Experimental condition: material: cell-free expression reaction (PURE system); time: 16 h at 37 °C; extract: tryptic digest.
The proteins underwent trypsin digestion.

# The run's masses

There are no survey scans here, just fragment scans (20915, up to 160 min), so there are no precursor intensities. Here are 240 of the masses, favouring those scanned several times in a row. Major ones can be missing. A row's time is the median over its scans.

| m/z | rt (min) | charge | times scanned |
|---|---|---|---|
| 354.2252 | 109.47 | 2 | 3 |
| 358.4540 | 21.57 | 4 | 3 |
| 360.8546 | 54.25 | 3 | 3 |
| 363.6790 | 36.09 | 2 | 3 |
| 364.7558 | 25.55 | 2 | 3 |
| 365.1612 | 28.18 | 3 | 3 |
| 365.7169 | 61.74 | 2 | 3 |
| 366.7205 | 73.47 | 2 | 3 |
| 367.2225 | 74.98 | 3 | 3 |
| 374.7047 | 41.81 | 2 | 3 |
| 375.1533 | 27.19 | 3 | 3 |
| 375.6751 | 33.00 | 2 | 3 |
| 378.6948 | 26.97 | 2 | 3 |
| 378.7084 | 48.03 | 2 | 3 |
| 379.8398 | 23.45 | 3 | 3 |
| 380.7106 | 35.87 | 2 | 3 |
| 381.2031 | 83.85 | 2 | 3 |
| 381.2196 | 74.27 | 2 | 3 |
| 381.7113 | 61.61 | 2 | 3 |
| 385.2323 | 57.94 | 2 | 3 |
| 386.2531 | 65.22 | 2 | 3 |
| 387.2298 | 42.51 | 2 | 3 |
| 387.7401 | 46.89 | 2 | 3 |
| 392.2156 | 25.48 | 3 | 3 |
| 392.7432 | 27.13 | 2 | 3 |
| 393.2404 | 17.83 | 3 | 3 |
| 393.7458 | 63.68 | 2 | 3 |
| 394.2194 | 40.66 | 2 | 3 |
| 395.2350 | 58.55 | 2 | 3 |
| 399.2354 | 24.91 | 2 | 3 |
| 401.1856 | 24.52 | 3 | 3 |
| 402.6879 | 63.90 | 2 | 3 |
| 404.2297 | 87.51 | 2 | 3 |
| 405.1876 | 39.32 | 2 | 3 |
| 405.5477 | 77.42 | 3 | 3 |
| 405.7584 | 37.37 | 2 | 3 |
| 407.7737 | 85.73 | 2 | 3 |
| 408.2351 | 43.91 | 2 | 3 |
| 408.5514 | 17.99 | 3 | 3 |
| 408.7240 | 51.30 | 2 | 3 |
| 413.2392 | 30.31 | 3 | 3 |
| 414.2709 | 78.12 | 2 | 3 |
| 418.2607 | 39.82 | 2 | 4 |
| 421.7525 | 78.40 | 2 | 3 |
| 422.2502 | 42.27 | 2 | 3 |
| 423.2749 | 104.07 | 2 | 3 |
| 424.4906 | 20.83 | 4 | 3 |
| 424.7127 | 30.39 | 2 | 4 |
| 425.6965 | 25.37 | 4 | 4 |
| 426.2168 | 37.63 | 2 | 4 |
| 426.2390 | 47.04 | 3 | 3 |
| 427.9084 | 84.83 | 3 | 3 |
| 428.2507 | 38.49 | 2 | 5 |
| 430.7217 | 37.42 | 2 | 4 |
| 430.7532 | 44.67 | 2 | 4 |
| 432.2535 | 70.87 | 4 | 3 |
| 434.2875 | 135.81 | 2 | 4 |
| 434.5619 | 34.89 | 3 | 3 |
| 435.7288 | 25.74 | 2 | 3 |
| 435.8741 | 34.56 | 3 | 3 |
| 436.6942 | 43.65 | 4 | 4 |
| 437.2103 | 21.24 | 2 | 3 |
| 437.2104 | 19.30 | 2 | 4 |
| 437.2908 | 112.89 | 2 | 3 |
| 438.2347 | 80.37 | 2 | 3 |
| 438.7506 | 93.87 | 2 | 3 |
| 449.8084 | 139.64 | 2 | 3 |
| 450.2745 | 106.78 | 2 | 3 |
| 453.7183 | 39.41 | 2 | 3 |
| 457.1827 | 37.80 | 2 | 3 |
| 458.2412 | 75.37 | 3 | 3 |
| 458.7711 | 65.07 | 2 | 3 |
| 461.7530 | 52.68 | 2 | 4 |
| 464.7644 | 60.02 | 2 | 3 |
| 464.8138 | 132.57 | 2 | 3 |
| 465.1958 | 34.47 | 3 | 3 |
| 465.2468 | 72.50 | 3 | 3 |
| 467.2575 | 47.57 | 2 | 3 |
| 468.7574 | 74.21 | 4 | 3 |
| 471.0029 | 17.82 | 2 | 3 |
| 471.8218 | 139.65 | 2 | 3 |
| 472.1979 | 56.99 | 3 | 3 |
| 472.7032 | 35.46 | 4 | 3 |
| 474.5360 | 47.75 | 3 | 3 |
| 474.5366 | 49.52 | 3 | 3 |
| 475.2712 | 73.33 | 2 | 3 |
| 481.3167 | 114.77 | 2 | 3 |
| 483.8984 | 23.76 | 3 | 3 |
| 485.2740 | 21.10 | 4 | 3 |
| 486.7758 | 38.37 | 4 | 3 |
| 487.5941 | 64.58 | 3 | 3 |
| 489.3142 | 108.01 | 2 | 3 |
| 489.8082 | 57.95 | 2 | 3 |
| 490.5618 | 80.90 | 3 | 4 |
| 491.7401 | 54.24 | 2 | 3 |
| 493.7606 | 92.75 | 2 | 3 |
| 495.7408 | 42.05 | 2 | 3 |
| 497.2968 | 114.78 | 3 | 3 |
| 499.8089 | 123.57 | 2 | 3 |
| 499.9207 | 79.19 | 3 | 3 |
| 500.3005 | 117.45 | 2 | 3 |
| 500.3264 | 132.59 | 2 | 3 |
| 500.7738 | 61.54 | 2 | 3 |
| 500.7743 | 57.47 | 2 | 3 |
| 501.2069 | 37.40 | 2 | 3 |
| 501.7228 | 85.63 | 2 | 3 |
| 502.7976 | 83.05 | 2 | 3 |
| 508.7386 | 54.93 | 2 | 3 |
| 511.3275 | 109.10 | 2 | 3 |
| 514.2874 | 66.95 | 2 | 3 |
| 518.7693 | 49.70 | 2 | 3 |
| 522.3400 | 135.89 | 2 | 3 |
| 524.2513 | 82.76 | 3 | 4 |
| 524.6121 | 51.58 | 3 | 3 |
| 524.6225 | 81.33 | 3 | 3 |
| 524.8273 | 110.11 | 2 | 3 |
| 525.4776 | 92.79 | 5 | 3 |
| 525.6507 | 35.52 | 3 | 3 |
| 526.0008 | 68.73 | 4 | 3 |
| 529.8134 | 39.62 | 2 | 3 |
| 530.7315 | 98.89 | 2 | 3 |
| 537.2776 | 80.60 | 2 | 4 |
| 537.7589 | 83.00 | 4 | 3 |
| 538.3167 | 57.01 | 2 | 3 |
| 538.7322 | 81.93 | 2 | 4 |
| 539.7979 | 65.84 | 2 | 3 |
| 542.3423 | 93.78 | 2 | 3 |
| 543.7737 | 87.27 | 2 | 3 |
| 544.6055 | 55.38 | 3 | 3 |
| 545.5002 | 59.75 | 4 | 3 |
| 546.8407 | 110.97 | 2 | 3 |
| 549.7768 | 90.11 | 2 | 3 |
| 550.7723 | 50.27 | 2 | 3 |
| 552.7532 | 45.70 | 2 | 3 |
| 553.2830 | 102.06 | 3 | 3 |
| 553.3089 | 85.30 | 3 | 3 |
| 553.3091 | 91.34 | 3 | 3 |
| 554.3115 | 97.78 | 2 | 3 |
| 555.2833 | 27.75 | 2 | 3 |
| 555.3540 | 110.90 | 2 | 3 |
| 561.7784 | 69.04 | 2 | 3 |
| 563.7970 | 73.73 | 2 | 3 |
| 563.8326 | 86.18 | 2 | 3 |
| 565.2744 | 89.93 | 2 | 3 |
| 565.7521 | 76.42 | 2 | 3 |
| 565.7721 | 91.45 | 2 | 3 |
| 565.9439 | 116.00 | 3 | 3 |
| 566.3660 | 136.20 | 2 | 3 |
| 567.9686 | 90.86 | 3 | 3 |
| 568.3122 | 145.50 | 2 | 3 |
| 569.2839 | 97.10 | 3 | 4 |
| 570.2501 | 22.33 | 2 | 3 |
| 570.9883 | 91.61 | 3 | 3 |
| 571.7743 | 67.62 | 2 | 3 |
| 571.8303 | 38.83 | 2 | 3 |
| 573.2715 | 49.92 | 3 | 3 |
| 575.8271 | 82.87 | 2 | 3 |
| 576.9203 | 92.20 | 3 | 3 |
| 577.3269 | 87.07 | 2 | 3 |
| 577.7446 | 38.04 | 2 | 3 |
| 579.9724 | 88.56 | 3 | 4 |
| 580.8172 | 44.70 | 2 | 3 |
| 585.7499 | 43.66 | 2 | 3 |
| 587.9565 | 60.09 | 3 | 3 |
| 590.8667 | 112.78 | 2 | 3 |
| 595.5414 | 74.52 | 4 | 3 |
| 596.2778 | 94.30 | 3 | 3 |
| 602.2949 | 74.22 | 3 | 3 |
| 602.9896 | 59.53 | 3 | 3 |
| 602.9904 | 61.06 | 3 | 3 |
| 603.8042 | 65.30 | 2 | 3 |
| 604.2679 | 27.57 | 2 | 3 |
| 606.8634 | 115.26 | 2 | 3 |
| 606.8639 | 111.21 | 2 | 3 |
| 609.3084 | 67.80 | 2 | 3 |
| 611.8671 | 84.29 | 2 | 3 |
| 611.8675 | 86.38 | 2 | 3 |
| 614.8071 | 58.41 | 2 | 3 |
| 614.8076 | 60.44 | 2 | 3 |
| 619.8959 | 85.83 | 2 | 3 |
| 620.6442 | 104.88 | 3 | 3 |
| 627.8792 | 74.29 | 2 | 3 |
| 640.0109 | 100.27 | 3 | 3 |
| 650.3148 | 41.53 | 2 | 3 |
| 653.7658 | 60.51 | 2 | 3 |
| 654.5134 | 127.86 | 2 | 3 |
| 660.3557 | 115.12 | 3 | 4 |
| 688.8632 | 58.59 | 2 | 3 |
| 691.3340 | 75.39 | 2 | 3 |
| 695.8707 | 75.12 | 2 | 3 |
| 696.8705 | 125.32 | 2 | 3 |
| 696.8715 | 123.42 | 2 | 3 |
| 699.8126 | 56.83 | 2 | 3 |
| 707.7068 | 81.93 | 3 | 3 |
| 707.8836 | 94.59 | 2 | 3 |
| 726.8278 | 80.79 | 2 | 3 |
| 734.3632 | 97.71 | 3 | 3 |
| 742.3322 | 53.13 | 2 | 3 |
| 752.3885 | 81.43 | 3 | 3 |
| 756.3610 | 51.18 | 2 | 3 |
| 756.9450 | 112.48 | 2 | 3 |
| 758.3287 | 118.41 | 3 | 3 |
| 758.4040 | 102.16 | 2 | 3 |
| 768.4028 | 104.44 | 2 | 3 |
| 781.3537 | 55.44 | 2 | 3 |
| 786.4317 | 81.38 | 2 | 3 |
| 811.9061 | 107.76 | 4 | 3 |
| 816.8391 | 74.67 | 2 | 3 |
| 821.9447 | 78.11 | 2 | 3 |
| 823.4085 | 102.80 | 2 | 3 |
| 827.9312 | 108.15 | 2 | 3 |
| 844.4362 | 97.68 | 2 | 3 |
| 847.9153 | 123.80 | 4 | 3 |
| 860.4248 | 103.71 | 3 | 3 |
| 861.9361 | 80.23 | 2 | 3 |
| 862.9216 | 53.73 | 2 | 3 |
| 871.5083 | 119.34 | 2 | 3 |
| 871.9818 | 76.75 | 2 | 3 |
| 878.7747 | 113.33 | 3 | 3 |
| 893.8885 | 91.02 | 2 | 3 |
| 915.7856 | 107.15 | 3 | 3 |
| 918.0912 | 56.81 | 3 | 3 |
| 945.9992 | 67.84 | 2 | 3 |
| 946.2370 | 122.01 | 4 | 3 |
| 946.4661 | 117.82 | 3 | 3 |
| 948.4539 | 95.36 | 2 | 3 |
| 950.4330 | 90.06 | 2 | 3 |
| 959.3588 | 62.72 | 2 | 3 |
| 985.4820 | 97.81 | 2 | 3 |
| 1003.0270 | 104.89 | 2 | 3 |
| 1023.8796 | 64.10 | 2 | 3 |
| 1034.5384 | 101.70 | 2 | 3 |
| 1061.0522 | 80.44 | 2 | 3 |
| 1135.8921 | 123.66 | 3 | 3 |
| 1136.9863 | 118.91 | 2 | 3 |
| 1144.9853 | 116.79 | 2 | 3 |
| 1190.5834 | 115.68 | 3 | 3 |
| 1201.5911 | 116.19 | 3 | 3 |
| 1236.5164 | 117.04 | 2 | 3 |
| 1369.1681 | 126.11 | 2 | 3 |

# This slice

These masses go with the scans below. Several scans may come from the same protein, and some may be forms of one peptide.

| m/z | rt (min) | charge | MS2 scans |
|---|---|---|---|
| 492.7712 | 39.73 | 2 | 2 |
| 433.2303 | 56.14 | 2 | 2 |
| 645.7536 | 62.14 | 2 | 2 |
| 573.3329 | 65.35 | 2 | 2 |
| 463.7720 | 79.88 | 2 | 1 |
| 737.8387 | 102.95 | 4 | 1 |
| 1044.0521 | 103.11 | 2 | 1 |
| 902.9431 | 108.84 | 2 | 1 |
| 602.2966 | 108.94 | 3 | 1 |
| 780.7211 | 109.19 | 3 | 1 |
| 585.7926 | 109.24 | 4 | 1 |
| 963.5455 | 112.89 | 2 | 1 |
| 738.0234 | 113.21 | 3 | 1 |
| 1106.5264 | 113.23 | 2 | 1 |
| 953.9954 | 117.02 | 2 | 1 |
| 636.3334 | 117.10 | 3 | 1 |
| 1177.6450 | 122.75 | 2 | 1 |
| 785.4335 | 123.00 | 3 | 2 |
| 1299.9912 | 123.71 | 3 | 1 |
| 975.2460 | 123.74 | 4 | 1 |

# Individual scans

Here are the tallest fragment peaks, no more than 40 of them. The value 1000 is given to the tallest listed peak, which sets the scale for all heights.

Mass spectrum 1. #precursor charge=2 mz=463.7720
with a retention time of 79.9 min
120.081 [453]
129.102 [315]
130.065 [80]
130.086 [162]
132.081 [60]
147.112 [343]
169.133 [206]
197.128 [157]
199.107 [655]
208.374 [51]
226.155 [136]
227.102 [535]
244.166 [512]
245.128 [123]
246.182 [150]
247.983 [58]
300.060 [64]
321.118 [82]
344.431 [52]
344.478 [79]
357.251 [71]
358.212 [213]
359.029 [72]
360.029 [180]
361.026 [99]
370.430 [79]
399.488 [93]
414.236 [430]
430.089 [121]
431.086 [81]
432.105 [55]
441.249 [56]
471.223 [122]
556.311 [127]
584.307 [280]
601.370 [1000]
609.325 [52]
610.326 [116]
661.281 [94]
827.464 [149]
Top hit: VPEPFIPK (0.99)
Annotation: y1 at 147.112 | y2 at 244.166 | y3 at 357.251 | y5 at 601.370 | y7 at 827.464 | y7++ at 414.236 | b2 at 197.128 | y1-H2O at 129.102 | y1-NH3 at 130.086 | y2-H2O at 226.155 | a2 at 169.133 | internal PE-CO at 199.107 | internal PE at 227.102 | internal PF at 245.128 | internal PFI at 358.212 | internal PEPF at 471.223 | internal PEPFI at 584.307 | F immonium at 120.081

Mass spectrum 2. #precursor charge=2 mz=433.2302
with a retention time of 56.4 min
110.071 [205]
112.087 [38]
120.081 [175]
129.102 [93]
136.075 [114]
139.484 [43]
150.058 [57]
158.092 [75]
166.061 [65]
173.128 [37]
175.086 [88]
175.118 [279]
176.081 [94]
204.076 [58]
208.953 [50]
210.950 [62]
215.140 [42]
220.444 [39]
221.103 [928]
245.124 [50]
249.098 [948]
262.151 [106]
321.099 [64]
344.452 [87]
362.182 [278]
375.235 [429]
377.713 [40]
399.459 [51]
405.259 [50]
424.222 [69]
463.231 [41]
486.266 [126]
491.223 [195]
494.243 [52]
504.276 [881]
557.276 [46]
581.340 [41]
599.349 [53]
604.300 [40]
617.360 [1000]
Top hit: (-17.03)-QHLELSR (0.99)
Annotation: y1 at 175.118 | y2 at 262.151 | y3 at 375.235 | y4 at 504.276 | y5 at 617.360 | y6++ at 377.713 | b2 at 249.098 | b3 at 362.182 | b4 at 491.223 | b5 at 604.300 | y1-NH3 at 158.092 | y2-NH3 at 245.124 | y4-H2O at 486.266 | y5-H2O at 599.349 | a2 at 221.103 | a4 at 463.231 | precursor-H2O++ at 424.222 | H immonium at 110.071 | R-NH3 immonium at 112.087

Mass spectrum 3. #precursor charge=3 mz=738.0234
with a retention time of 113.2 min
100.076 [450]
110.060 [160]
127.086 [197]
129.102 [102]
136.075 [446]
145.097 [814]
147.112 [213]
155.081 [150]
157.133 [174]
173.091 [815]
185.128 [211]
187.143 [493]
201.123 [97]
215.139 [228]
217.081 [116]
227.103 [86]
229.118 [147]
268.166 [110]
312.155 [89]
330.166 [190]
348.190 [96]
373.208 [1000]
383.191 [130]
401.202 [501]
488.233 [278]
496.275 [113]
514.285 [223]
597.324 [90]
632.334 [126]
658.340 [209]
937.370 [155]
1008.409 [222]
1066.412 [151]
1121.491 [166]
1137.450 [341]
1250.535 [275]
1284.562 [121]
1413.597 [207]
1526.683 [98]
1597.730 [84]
Top hit: ATLDTLALYLAC(+305.07)GIDPEK (0.75); else ATLDLTALYLAC(+305.07)GIDPEK (0.15)
Annotation, taking the likeliest candidate: y1 at 147.112 | y3 at 373.208 | y4 at 488.233 | y6 at 658.340 | y7 at 1066.412 | y8 at 1137.450 | y9 at 1250.535 | y10 at 1413.597 | y11 at 1526.683 | y12 at 1597.730 | b2 at 173.091 | b4 at 401.202 | y1-H2O at 129.102 | b2-H2O at 155.081 | b3-H2O at 268.166 | b4-H2O at 383.191 | b6-H2O at 597.324 | a2 at 145.097 | internal LA-CO at 157.133 | internal LA at 185.128 | internal TL-CO at 187.143 | internal LD-CO at 201.123 | internal TL at 215.139 | internal DT at 217.081 | internal PE at 227.103 | internal LD at 229.118 | internal TLD-H2O at 312.155 | internal TLD at 330.166 | internal ALY at 348.190 | Y immonium at 136.075

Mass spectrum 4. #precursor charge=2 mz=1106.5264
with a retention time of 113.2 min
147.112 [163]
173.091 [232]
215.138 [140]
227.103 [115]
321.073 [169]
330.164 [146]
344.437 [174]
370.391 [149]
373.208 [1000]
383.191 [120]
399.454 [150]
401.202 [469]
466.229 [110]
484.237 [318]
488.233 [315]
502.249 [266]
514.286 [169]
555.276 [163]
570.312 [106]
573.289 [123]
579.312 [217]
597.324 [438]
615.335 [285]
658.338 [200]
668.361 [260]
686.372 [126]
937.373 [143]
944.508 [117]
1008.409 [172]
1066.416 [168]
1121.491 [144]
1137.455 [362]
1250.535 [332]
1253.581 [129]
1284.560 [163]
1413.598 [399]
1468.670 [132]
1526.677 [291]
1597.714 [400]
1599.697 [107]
Top hit: ATLDTLALYLAC(+305.07)GIDPEK (0.90)
Annotation: y1 at 147.112 | y3 at 373.208 | y4 at 488.233 | y6 at 658.338 | y7 at 1066.416 | y8 at 1137.455 | y9 at 1250.535 | y10 at 1413.598 | y11 at 1526.677 | y12 at 1597.714 | b2 at 173.091 | b4 at 401.202 | b5 at 502.249 | b6 at 615.335 | b7 at 686.372 | b4-H2O at 383.191 | b5-H2O at 484.237 | b6-H2O at 597.324 | b7-H2O at 668.361 | b9-H2O at 944.508 | internal TL at 215.138 | internal PE at 227.103 | internal TLD at 330.164

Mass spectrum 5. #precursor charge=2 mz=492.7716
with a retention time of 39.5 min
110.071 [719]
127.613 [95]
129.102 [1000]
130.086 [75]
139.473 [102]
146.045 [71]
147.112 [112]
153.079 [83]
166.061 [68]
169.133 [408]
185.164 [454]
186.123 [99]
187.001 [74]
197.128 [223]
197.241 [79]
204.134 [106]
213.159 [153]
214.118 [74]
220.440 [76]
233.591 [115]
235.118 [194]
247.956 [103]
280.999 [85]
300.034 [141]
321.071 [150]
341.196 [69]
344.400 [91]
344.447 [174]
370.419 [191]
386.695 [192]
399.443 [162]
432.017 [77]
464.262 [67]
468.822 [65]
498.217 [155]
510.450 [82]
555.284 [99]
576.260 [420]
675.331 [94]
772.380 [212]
Top hit: LVPVGEDQK (0.99)
Annotation: y1 at 147.112 | y5 at 576.260 | y6 at 675.331 | y7 at 772.380 | y7++ at 386.695 | b2 at 213.159 | y1-H2O at 129.102 | y1-NH3 at 130.086 | a2 at 185.164 | internal PVGED at 498.217

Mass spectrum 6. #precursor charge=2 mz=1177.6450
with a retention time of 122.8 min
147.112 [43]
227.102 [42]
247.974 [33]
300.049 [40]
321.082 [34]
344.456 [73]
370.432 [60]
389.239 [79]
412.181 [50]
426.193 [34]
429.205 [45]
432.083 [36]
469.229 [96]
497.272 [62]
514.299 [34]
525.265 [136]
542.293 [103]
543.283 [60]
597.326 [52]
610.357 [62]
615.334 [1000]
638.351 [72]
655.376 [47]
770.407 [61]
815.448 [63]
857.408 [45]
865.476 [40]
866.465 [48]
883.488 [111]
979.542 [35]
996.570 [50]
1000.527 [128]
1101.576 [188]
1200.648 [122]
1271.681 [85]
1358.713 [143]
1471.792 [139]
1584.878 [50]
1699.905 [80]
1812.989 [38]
Top hit: AGVSNLLDILSAVTGQSIPELEK (0.99)
Annotation: y1 at 147.112 | y3 at 389.239 | y5 at 615.334 | y7 at 815.448 | y9 at 1000.527 | y10 at 1101.576 | y11 at 1200.648 | y12 at 1271.681 | y13 at 1358.713 | y14 at 1471.792 | y15 at 1584.878 | y16 at 1699.905 | y17 at 1812.989 | b5 at 429.205 | b6 at 542.293 | b7 at 655.376 | b8 at 770.407 | b9 at 883.488 | b10 at 996.570 | y5-H2O at 597.326 | b5-NH3 at 412.181 | b6-NH3 at 525.265 | b7-NH3 at 638.351 | b9-H2O at 865.476 | b9-NH3 at 866.465 | b10-NH3 at 979.542 | a6 at 514.299 | internal PE at 227.102 | internal PELE at 469.229

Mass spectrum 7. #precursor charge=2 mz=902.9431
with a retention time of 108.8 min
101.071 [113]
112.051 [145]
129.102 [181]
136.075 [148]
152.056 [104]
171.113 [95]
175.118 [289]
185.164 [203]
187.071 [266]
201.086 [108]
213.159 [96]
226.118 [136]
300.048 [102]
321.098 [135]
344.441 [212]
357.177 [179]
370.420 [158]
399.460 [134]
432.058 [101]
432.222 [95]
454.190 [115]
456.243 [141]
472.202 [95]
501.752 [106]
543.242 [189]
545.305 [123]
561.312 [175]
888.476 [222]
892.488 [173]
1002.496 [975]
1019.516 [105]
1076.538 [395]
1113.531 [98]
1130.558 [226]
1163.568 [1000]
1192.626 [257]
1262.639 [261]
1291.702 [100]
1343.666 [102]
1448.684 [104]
Top hit: GEVADAVSGMLTELQER (0.99)
Annotation: y1 at 175.118 | y3 at 432.222 | y4 at 545.305 | y7 at 888.476 | y8 at 1019.516 | y9 at 1076.538 | y10 at 1163.568 | y11 at 1262.639 | b2 at 187.071 | b4 at 357.177 | b5 at 472.202 | b6 at 543.242 | y8-NH3 at 1002.496 | y8-NH3++ at 501.752 | b5-H2O at 454.190 | b12-H2O at 1113.531 | internal VA at 171.113 | Q immonium at 101.071

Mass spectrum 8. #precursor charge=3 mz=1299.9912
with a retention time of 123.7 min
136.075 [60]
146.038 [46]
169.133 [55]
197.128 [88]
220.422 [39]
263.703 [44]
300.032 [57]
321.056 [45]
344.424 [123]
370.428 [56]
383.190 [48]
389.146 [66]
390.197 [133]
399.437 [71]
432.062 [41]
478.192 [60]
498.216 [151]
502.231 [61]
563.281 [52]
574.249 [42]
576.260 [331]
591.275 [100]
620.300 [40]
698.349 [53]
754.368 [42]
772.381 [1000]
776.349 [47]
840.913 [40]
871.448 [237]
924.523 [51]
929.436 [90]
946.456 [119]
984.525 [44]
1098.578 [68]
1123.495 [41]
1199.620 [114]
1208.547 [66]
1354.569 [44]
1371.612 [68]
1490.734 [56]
Top hit: YAENINAGLFDYPVLMAADILLYQTNLVPVGEDQK (0.90)
Annotation: y3 at 390.197 | y5 at 576.260 | y7 at 772.381 | y8 at 871.448 | y9 at 984.525 | y10 at 1098.578 | y11 at 1199.620 | y13 at 1490.734 | b4 at 478.192 | b5 at 591.275 | b7 at 776.349 | b9 at 946.456 | b11 at 1208.547 | b12 at 1371.612 | y7-H2O at 754.368 | b5-NH3 at 574.249 | b9-NH3 at 929.436 | a5 at 563.281 | internal PV-CO at 169.133 | internal PV at 197.128 | internal PVGE at 383.190 | internal MAAD at 389.146 | internal PVGED at 498.216 | Y immonium at 136.075

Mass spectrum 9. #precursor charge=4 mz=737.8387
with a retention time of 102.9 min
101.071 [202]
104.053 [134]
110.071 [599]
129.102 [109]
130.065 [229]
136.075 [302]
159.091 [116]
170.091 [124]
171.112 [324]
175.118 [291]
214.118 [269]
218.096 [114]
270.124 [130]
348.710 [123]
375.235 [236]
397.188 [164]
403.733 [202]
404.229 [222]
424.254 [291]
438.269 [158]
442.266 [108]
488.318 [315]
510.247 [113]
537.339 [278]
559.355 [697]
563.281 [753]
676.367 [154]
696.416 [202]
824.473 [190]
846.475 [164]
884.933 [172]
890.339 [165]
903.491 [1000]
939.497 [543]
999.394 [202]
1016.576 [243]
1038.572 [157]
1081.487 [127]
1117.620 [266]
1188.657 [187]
Top hit: QWVNMQD(-18.01)DYH(+15.99)CIYCIVDQHAITVR (0.15); else QWVNM(+15.99)QD(-18.01)DYHCIYCIVDQHAITVR (0.10); else QWVNM(+15.99)QDD(-18.01)YHCIYCIVDQHAITVR (0.10)
Annotation, taking the likeliest candidate: y1 at 175.118 | y3 at 375.235 | y4 at 488.318 | y5 at 559.355 | y6 at 696.416 | y6++ at 348.710 | y7 at 824.473 | y8 at 939.497 | y9 at 1038.572 | y18++ at 1081.487 | b8 at 999.394 | y7-H2O++ at 403.733 | y7-NH3++ at 404.229 | y15-H2O++ at 884.933 | b3-NH3 at 397.188 | b4-H2O at 510.247 | b14-H2O++ at 890.339 | a1 at 101.071 | internal VN at 214.118 | M immonium at 104.053 | H immonium at 110.071 | Y immonium at 136.075 | W immonium at 159.091

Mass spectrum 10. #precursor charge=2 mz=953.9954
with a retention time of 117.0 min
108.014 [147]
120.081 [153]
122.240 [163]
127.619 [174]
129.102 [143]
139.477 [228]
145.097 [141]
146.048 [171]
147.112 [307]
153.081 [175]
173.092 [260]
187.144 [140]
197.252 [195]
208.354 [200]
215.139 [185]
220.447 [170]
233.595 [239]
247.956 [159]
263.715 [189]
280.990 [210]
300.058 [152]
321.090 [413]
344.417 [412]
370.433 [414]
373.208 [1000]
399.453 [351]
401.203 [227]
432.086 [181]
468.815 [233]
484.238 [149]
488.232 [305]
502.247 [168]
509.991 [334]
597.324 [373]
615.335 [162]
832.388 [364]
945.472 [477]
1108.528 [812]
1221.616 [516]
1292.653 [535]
Relative to scan 4, this peptide measures about 305.06 Da lighter. Shared peaks include that scan's b2, b4, b5, b6, y1, y3 and y4. Moved by the same mass: that scan's y8 to 832.388, y9 to 945.472, y10 to 1108.528, y11 to 1221.616, y12 to 1292.653.
Top hit: ATLDTLALYLACGIDPEK (0.99)
Annotation: y1 at 147.112 | y3 at 373.208 | y4 at 488.232 | y8 at 832.388 | y9 at 945.472 | y10 at 1108.528 | y11 at 1221.616 | y12 at 1292.653 | b2 at 173.092 | b4 at 401.203 | b5 at 502.247 | b6 at 615.335 | y1-H2O at 129.102 | b5-H2O at 484.238 | b6-H2O at 597.324 | a2 at 145.097 | internal TL-CO at 187.144 | internal TL at 215.139

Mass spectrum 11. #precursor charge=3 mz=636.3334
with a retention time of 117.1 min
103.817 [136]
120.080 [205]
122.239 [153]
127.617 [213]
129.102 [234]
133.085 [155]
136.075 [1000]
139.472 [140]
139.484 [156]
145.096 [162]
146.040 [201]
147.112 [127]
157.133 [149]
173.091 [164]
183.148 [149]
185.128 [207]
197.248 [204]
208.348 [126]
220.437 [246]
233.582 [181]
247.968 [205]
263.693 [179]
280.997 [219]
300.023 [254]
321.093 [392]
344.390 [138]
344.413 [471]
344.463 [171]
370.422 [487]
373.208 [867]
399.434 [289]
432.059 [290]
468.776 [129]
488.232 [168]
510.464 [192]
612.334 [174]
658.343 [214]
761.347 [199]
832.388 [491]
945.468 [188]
Same neutral mass as scan 10, at another charge and at about the same time. Shared peaks include scan 10's b2, y1, y3, y4, y8 and y9.
Top hit: ATLDTLALYLACGIDPEK (0.90)
Annotation: y1 at 147.112 | y3 at 373.208 | y4 at 488.232 | y6 at 658.343 | y7 at 761.347 | y8 at 832.388 | y9 at 945.468 | b2 at 173.091 | y1-H2O at 129.102 | a2 at 145.096 | Y immonium at 136.075

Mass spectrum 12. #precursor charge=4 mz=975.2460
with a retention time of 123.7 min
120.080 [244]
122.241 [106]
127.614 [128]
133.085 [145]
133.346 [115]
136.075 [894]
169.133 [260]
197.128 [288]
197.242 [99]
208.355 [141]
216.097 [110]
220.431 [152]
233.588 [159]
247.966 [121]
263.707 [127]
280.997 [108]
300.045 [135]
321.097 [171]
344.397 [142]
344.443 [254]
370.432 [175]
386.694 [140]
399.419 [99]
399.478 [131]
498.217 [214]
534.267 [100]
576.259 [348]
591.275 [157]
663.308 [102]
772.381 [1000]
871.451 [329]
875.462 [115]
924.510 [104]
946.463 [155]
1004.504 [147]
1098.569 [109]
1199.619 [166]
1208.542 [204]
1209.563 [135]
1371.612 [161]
The same neutral mass as scan 8, in a different charge state and at about the same time. Shared peaks include scan 8's b9, b11, b12, y5, y7, y8, y10 and y11.
Top hit: YAENINAGLFDYPVLMAADILLYQTNLVPVGEDQK (0.90)
Annotation: y5 at 576.259 | y7 at 772.381 | y7++ at 386.694 | y8 at 871.451 | y10 at 1098.569 | y11 at 1199.619 | b5 at 591.275 | b9 at 946.463 | b11 at 1208.542 | b12 at 1371.612 | internal PV-CO at 169.133 | internal PV at 197.128 | internal TN at 216.097 | internal PVGED at 498.217 | F immonium at 120.080 | Y immonium at 136.075

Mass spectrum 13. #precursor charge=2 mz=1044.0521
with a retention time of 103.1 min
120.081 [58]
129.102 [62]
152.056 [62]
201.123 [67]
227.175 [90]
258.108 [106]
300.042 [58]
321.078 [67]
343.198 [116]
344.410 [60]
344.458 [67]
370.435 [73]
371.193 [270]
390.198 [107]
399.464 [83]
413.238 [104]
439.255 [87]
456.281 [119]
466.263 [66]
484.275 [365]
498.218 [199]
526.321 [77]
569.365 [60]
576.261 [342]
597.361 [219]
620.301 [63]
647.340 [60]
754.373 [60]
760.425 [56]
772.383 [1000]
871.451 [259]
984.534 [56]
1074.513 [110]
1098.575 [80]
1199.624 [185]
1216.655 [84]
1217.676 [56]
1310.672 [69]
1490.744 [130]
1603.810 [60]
Against scan 8, this peptide measures about 1810.86 Da lighter. Recurring here: that scan's y3, y5, y7, y8, y9, y10, y11 and y13.
Top hit: AADILLYQTNLVPVGEDQK (0.99)
Annotation: y3 at 390.198 | y5 at 576.261 | y7 at 772.383 | y8 at 871.451 | y9 at 984.534 | y10 at 1098.575 | y11 at 1199.624 | y13 at 1490.744 | b3 at 258.108 | b4 at 371.193 | b5 at 484.275 | b6 at 597.361 | b7 at 760.425 | b11 at 1216.655 | y1-H2O at 129.102 | y7-H2O at 754.373 | b5-H2O at 466.263 | a4 at 343.198 | a5 at 456.281 | a6 at 569.365 | internal IL at 227.175 | internal ADIL at 413.238 | internal PVGED at 498.218

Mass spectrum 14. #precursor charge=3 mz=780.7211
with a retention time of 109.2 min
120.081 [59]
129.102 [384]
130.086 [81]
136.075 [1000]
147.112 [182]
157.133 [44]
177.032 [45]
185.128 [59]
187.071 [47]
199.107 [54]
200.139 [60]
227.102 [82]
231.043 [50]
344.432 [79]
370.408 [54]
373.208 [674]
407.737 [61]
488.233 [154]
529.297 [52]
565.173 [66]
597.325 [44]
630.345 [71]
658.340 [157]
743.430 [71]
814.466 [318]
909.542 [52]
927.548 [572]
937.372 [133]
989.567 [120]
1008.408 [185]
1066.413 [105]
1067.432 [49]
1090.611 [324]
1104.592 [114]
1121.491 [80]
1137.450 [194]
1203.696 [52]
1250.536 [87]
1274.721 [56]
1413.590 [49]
Relative to scan 4, this peptide measures about 128.10 Da heavier. Shared peaks include that scan's y1, y3, y4, y6, y7, y8, y9 and y10. Moved by the same mass: that scan's b4 to 529.297 (b5 here), b5 to 630.345 (b6 here), b6 to 743.430 (b7 here), b7 to 814.466 (b8 here).
Top hit: KATLDTLALYLAC(+305.07)GIDPEK (0.90)
Annotation: y1 at 147.112 | y3 at 373.208 | y4 at 488.233 | y6 at 658.340 | y7 at 1066.413 | y8 at 1137.450 | y9 at 1250.536 | y10 at 1413.590 | b2 at 200.139 | b5 at 529.297 | b6 at 630.345 | b7 at 743.430 | b8 at 814.466 | b8++ at 407.737 | b9 at 927.548 | b10 at 1090.611 | b11 at 1203.696 | b12 at 1274.721 | y1-H2O at 129.102 | y1-NH3 at 130.086 | b9-H2O at 909.542 | internal LA-CO at 157.133 | internal LA at 185.128 | internal PE-CO at 199.107 | internal PE at 227.102 | Y immonium at 136.075

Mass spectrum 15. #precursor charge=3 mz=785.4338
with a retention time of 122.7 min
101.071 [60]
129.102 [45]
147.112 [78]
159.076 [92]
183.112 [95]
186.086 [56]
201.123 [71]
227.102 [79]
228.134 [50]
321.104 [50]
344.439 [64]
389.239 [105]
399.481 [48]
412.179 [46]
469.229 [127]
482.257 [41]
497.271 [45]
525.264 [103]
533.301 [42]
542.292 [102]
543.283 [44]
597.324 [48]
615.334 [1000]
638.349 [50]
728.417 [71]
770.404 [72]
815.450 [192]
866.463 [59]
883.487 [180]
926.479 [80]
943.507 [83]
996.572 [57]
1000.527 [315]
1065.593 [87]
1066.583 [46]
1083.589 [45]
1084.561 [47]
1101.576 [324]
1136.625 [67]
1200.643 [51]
Same neutral mass as scan 6, at another charge and at about the same time. Shared peaks include scan 6's b10, y1, y3, y5, y7, y9, y10 and y11.
Top hit: AGVSNLLDILSAVTGQSIPELEK (0.99)
Annotation: y1 at 147.112 | y3 at 389.239 | y5 at 615.334 | y6 at 728.417 | y7 at 815.450 | y8 at 943.507 | y9 at 1000.527 | y10 at 1101.576 | y11 at 1200.643 | b3 at 228.134 | b6 at 542.292 | b8 at 770.404 | b9 at 883.487 | b10 at 996.572 | y1-H2O at 129.102 | y5-H2O at 597.324 | y8-NH3 at 926.479 | b5-NH3 at 412.179 | b6-NH3 at 525.264 | b7-NH3 at 638.349 | b9-NH3 at 866.463 | b11-H2O at 1065.593 | b11-NH3 at 1066.583 | b12-H2O at 1136.625 | a2 at 101.071 | internal SA at 159.076 | internal LS-H2O at 183.112 | internal GQ at 186.086 | internal LS at 201.123 | internal PE at 227.102 | internal PELE at 469.229

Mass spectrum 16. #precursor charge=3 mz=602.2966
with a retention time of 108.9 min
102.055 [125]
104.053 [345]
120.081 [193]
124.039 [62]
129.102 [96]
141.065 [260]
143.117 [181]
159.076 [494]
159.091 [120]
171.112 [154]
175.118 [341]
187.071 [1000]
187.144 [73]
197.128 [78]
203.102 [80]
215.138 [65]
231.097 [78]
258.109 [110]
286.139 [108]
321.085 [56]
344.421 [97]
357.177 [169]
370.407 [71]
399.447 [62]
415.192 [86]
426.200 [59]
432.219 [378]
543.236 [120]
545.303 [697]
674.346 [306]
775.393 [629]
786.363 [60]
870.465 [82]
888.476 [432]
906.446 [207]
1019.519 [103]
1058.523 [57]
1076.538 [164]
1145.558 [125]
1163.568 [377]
The same neutral mass as scan 7, at another charge and at about the same time. The peaks in common include scan 7's b6, y1, y3, y4, y7, y8, y9 and y10.
Top hit: GEVADAVSGMLTELQER (0.99)
Annotation: y1 at 175.118 | y3 at 432.219 | y4 at 545.303 | y5 at 674.346 | y6 at 775.393 | y7 at 888.476 | y8 at 1019.519 | y9 at 1076.538 | y10 at 1163.568 | b2 at 187.071 | b3 at 286.139 | b4 at 357.177 | b6 at 543.236 | b9 at 786.363 | y3-NH3 at 415.192 | y7-H2O at 870.465 | y9-H2O at 1058.523 | y10-H2O at 1145.558 | a2 at 159.076 | internal VA-CO at 143.117 | internal VA at 171.112 | internal LT-CO at 187.144 | internal LT-H2O at 197.128 | internal TE-CO at 203.102 | internal LT at 215.138 | internal TE at 231.097 | internal QE at 258.109 | E immonium at 102.055 | M immonium at 104.053

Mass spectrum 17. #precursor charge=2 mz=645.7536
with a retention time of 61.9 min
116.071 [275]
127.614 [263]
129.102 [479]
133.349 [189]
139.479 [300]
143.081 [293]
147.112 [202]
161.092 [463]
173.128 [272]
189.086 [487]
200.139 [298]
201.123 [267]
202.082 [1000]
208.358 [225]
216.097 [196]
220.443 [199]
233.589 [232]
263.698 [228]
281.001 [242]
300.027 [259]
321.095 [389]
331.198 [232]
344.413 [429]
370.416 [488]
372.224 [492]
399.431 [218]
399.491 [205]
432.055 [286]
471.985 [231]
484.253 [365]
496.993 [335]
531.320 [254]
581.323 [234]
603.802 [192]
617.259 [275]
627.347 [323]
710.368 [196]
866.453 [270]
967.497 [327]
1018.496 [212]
Top hit: unknown

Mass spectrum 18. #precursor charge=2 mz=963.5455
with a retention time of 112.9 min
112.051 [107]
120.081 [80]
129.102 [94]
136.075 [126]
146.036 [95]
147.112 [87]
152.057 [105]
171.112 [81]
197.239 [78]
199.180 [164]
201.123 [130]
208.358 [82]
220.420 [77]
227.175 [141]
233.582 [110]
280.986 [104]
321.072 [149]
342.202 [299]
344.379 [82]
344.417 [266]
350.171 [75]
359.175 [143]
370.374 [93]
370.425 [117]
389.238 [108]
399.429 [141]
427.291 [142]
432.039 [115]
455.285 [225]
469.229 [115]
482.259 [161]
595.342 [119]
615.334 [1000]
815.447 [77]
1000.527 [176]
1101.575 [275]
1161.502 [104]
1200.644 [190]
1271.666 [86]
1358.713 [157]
Against scan 6, the neutral mass is about 428.20 Da lighter. Shared peaks include scan 6's y1, y3, y5, y7, y9, y10, y11 and y13. Moved by the same mass: that scan's b7 to 227.175 (b2 here), b8 to 342.202 (b3 here), b9 to 455.285 (b4 here).
Top hit: LLDILSAVTGQSIPELEK (0.99)
Annotation: y1 at 147.112 | y3 at 389.238 | y5 at 615.334 | y7 at 815.447 | y9 at 1000.527 | y10 at 1101.575 | y11 at 1200.644 | y13 at 1358.713 | b2 at 227.175 | b3 at 342.202 | b4 at 455.285 | y1-H2O at 129.102 | a2 at 199.180 | a4 at 427.291 | internal AV at 171.112 | internal LS at 201.123 | internal PELE at 469.229

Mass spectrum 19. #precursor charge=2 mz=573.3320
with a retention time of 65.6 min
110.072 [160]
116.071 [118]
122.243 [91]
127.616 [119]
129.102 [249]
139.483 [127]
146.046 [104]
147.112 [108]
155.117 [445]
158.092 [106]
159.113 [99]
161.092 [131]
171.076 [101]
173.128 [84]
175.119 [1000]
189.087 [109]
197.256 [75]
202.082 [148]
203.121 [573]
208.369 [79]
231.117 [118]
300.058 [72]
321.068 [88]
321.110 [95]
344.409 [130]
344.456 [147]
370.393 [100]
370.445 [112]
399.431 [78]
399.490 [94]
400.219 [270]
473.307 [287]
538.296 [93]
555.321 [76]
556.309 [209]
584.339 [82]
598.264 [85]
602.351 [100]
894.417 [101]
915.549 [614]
Top hit: VMSLLEPTKK (0.90)
Annotation: y1 at 147.112 | y4 at 473.307 | y5 at 602.351 | y8 at 915.549 | b2 at 231.117 | y1-H2O at 129.102 | y5-H2O at 584.339 | a2 at 203.121

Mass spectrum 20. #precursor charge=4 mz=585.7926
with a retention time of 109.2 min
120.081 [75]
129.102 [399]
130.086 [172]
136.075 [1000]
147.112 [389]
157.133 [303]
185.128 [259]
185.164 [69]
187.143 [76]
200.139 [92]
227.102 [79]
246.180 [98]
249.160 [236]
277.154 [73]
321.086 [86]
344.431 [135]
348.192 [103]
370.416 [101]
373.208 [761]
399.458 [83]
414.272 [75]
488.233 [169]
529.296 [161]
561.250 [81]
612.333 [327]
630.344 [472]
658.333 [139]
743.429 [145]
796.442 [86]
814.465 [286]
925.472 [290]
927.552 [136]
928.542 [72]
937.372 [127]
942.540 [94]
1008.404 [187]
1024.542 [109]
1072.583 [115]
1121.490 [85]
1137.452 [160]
Same neutral mass as scan 14, in a different charge state and at about the same time. Recurring here: scan 14's b7, b8, b9, y1, y3, y4, y6 and y8.
Top hit: KATLDTLALYLAC(+305.07)GIDPEK (0.90)
Annotation: y1 at 147.112 | y3 at 373.208 | y4 at 488.233 | y6 at 658.333 | y8 at 1137.452 | b2 at 200.139 | b4 at 414.272 | b5 at 529.296 | b6 at 630.344 | b7 at 743.429 | b8 at 814.465 | b9 at 927.552 | y1-H2O at 129.102 | y1-NH3 at 130.086 | b6-H2O at 612.333 | internal LA-CO at 157.133 | internal LA at 185.128 | internal PE at 227.102 | internal LY-CO at 249.160 | internal LY at 277.154 | internal ALY at 348.192 | Y immonium at 136.075

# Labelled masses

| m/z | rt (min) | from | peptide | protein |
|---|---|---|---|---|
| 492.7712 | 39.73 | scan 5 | LVPVGEDQK | trpS |
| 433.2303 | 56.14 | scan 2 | (-17.03)-QHLELSR | trpS |
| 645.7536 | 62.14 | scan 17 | no label | - |
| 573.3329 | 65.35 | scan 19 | VMSLLEPTKK | trpS |
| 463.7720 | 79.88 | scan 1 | VPEPFIPK | trpS |
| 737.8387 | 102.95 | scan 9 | QWVNMQD(-18.01)DYH(+15.99)CIYCIVDQHAITVR (only a guess) | trpS, if the peptide is right |
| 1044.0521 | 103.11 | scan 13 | AADILLYQTNLVPVGEDQK | trpS |
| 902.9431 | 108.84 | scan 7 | GEVADAVSGMLTELQER | trpS |
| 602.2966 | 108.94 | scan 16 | GEVADAVSGMLTELQER | trpS |
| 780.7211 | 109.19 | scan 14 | KATLDTLALYLAC(+305.07)GIDPEK | trpS |
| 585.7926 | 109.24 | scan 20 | KATLDTLALYLAC(+305.07)GIDPEK | trpS |
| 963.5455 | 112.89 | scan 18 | LLDILSAVTGQSIPELEK | trpS |
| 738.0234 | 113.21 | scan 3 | ATLDTLALYLAC(+305.07)GIDPEK (uncertain) | trpS, if the peptide is right |
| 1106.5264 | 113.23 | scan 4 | ATLDTLALYLAC(+305.07)GIDPEK | trpS |
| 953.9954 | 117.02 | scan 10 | ATLDTLALYLACGIDPEK | trpS |
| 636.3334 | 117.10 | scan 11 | ATLDTLALYLACGIDPEK | trpS |
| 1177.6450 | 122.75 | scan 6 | AGVSNLLDILSAVTGQSIPELEK | trpS |
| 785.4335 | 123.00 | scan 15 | AGVSNLLDILSAVTGQSIPELEK | trpS |
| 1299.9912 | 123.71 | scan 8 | YAENINAGLFDYPVLMAADILLYQTNLVPVGEDQK | trpS |
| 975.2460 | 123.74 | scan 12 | YAENINAGLFDYPVLMAADILLYQTNLVPVGEDQK | trpS |

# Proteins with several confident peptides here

- Scans 1, 2, 4, 5, 6, 7, 8, 10, 11, 12, 13, 14, 15, 16, 18, 19 and 20: 11 peptides of Tryptophan--tRNA ligase (trpS, P00954, Escherichia coli). These scans cover residues 58-76, 117-158, 174-181, 186-195, 241-263 and 275-291 of its 334 residues. Scans 3 and 9 may belong here too.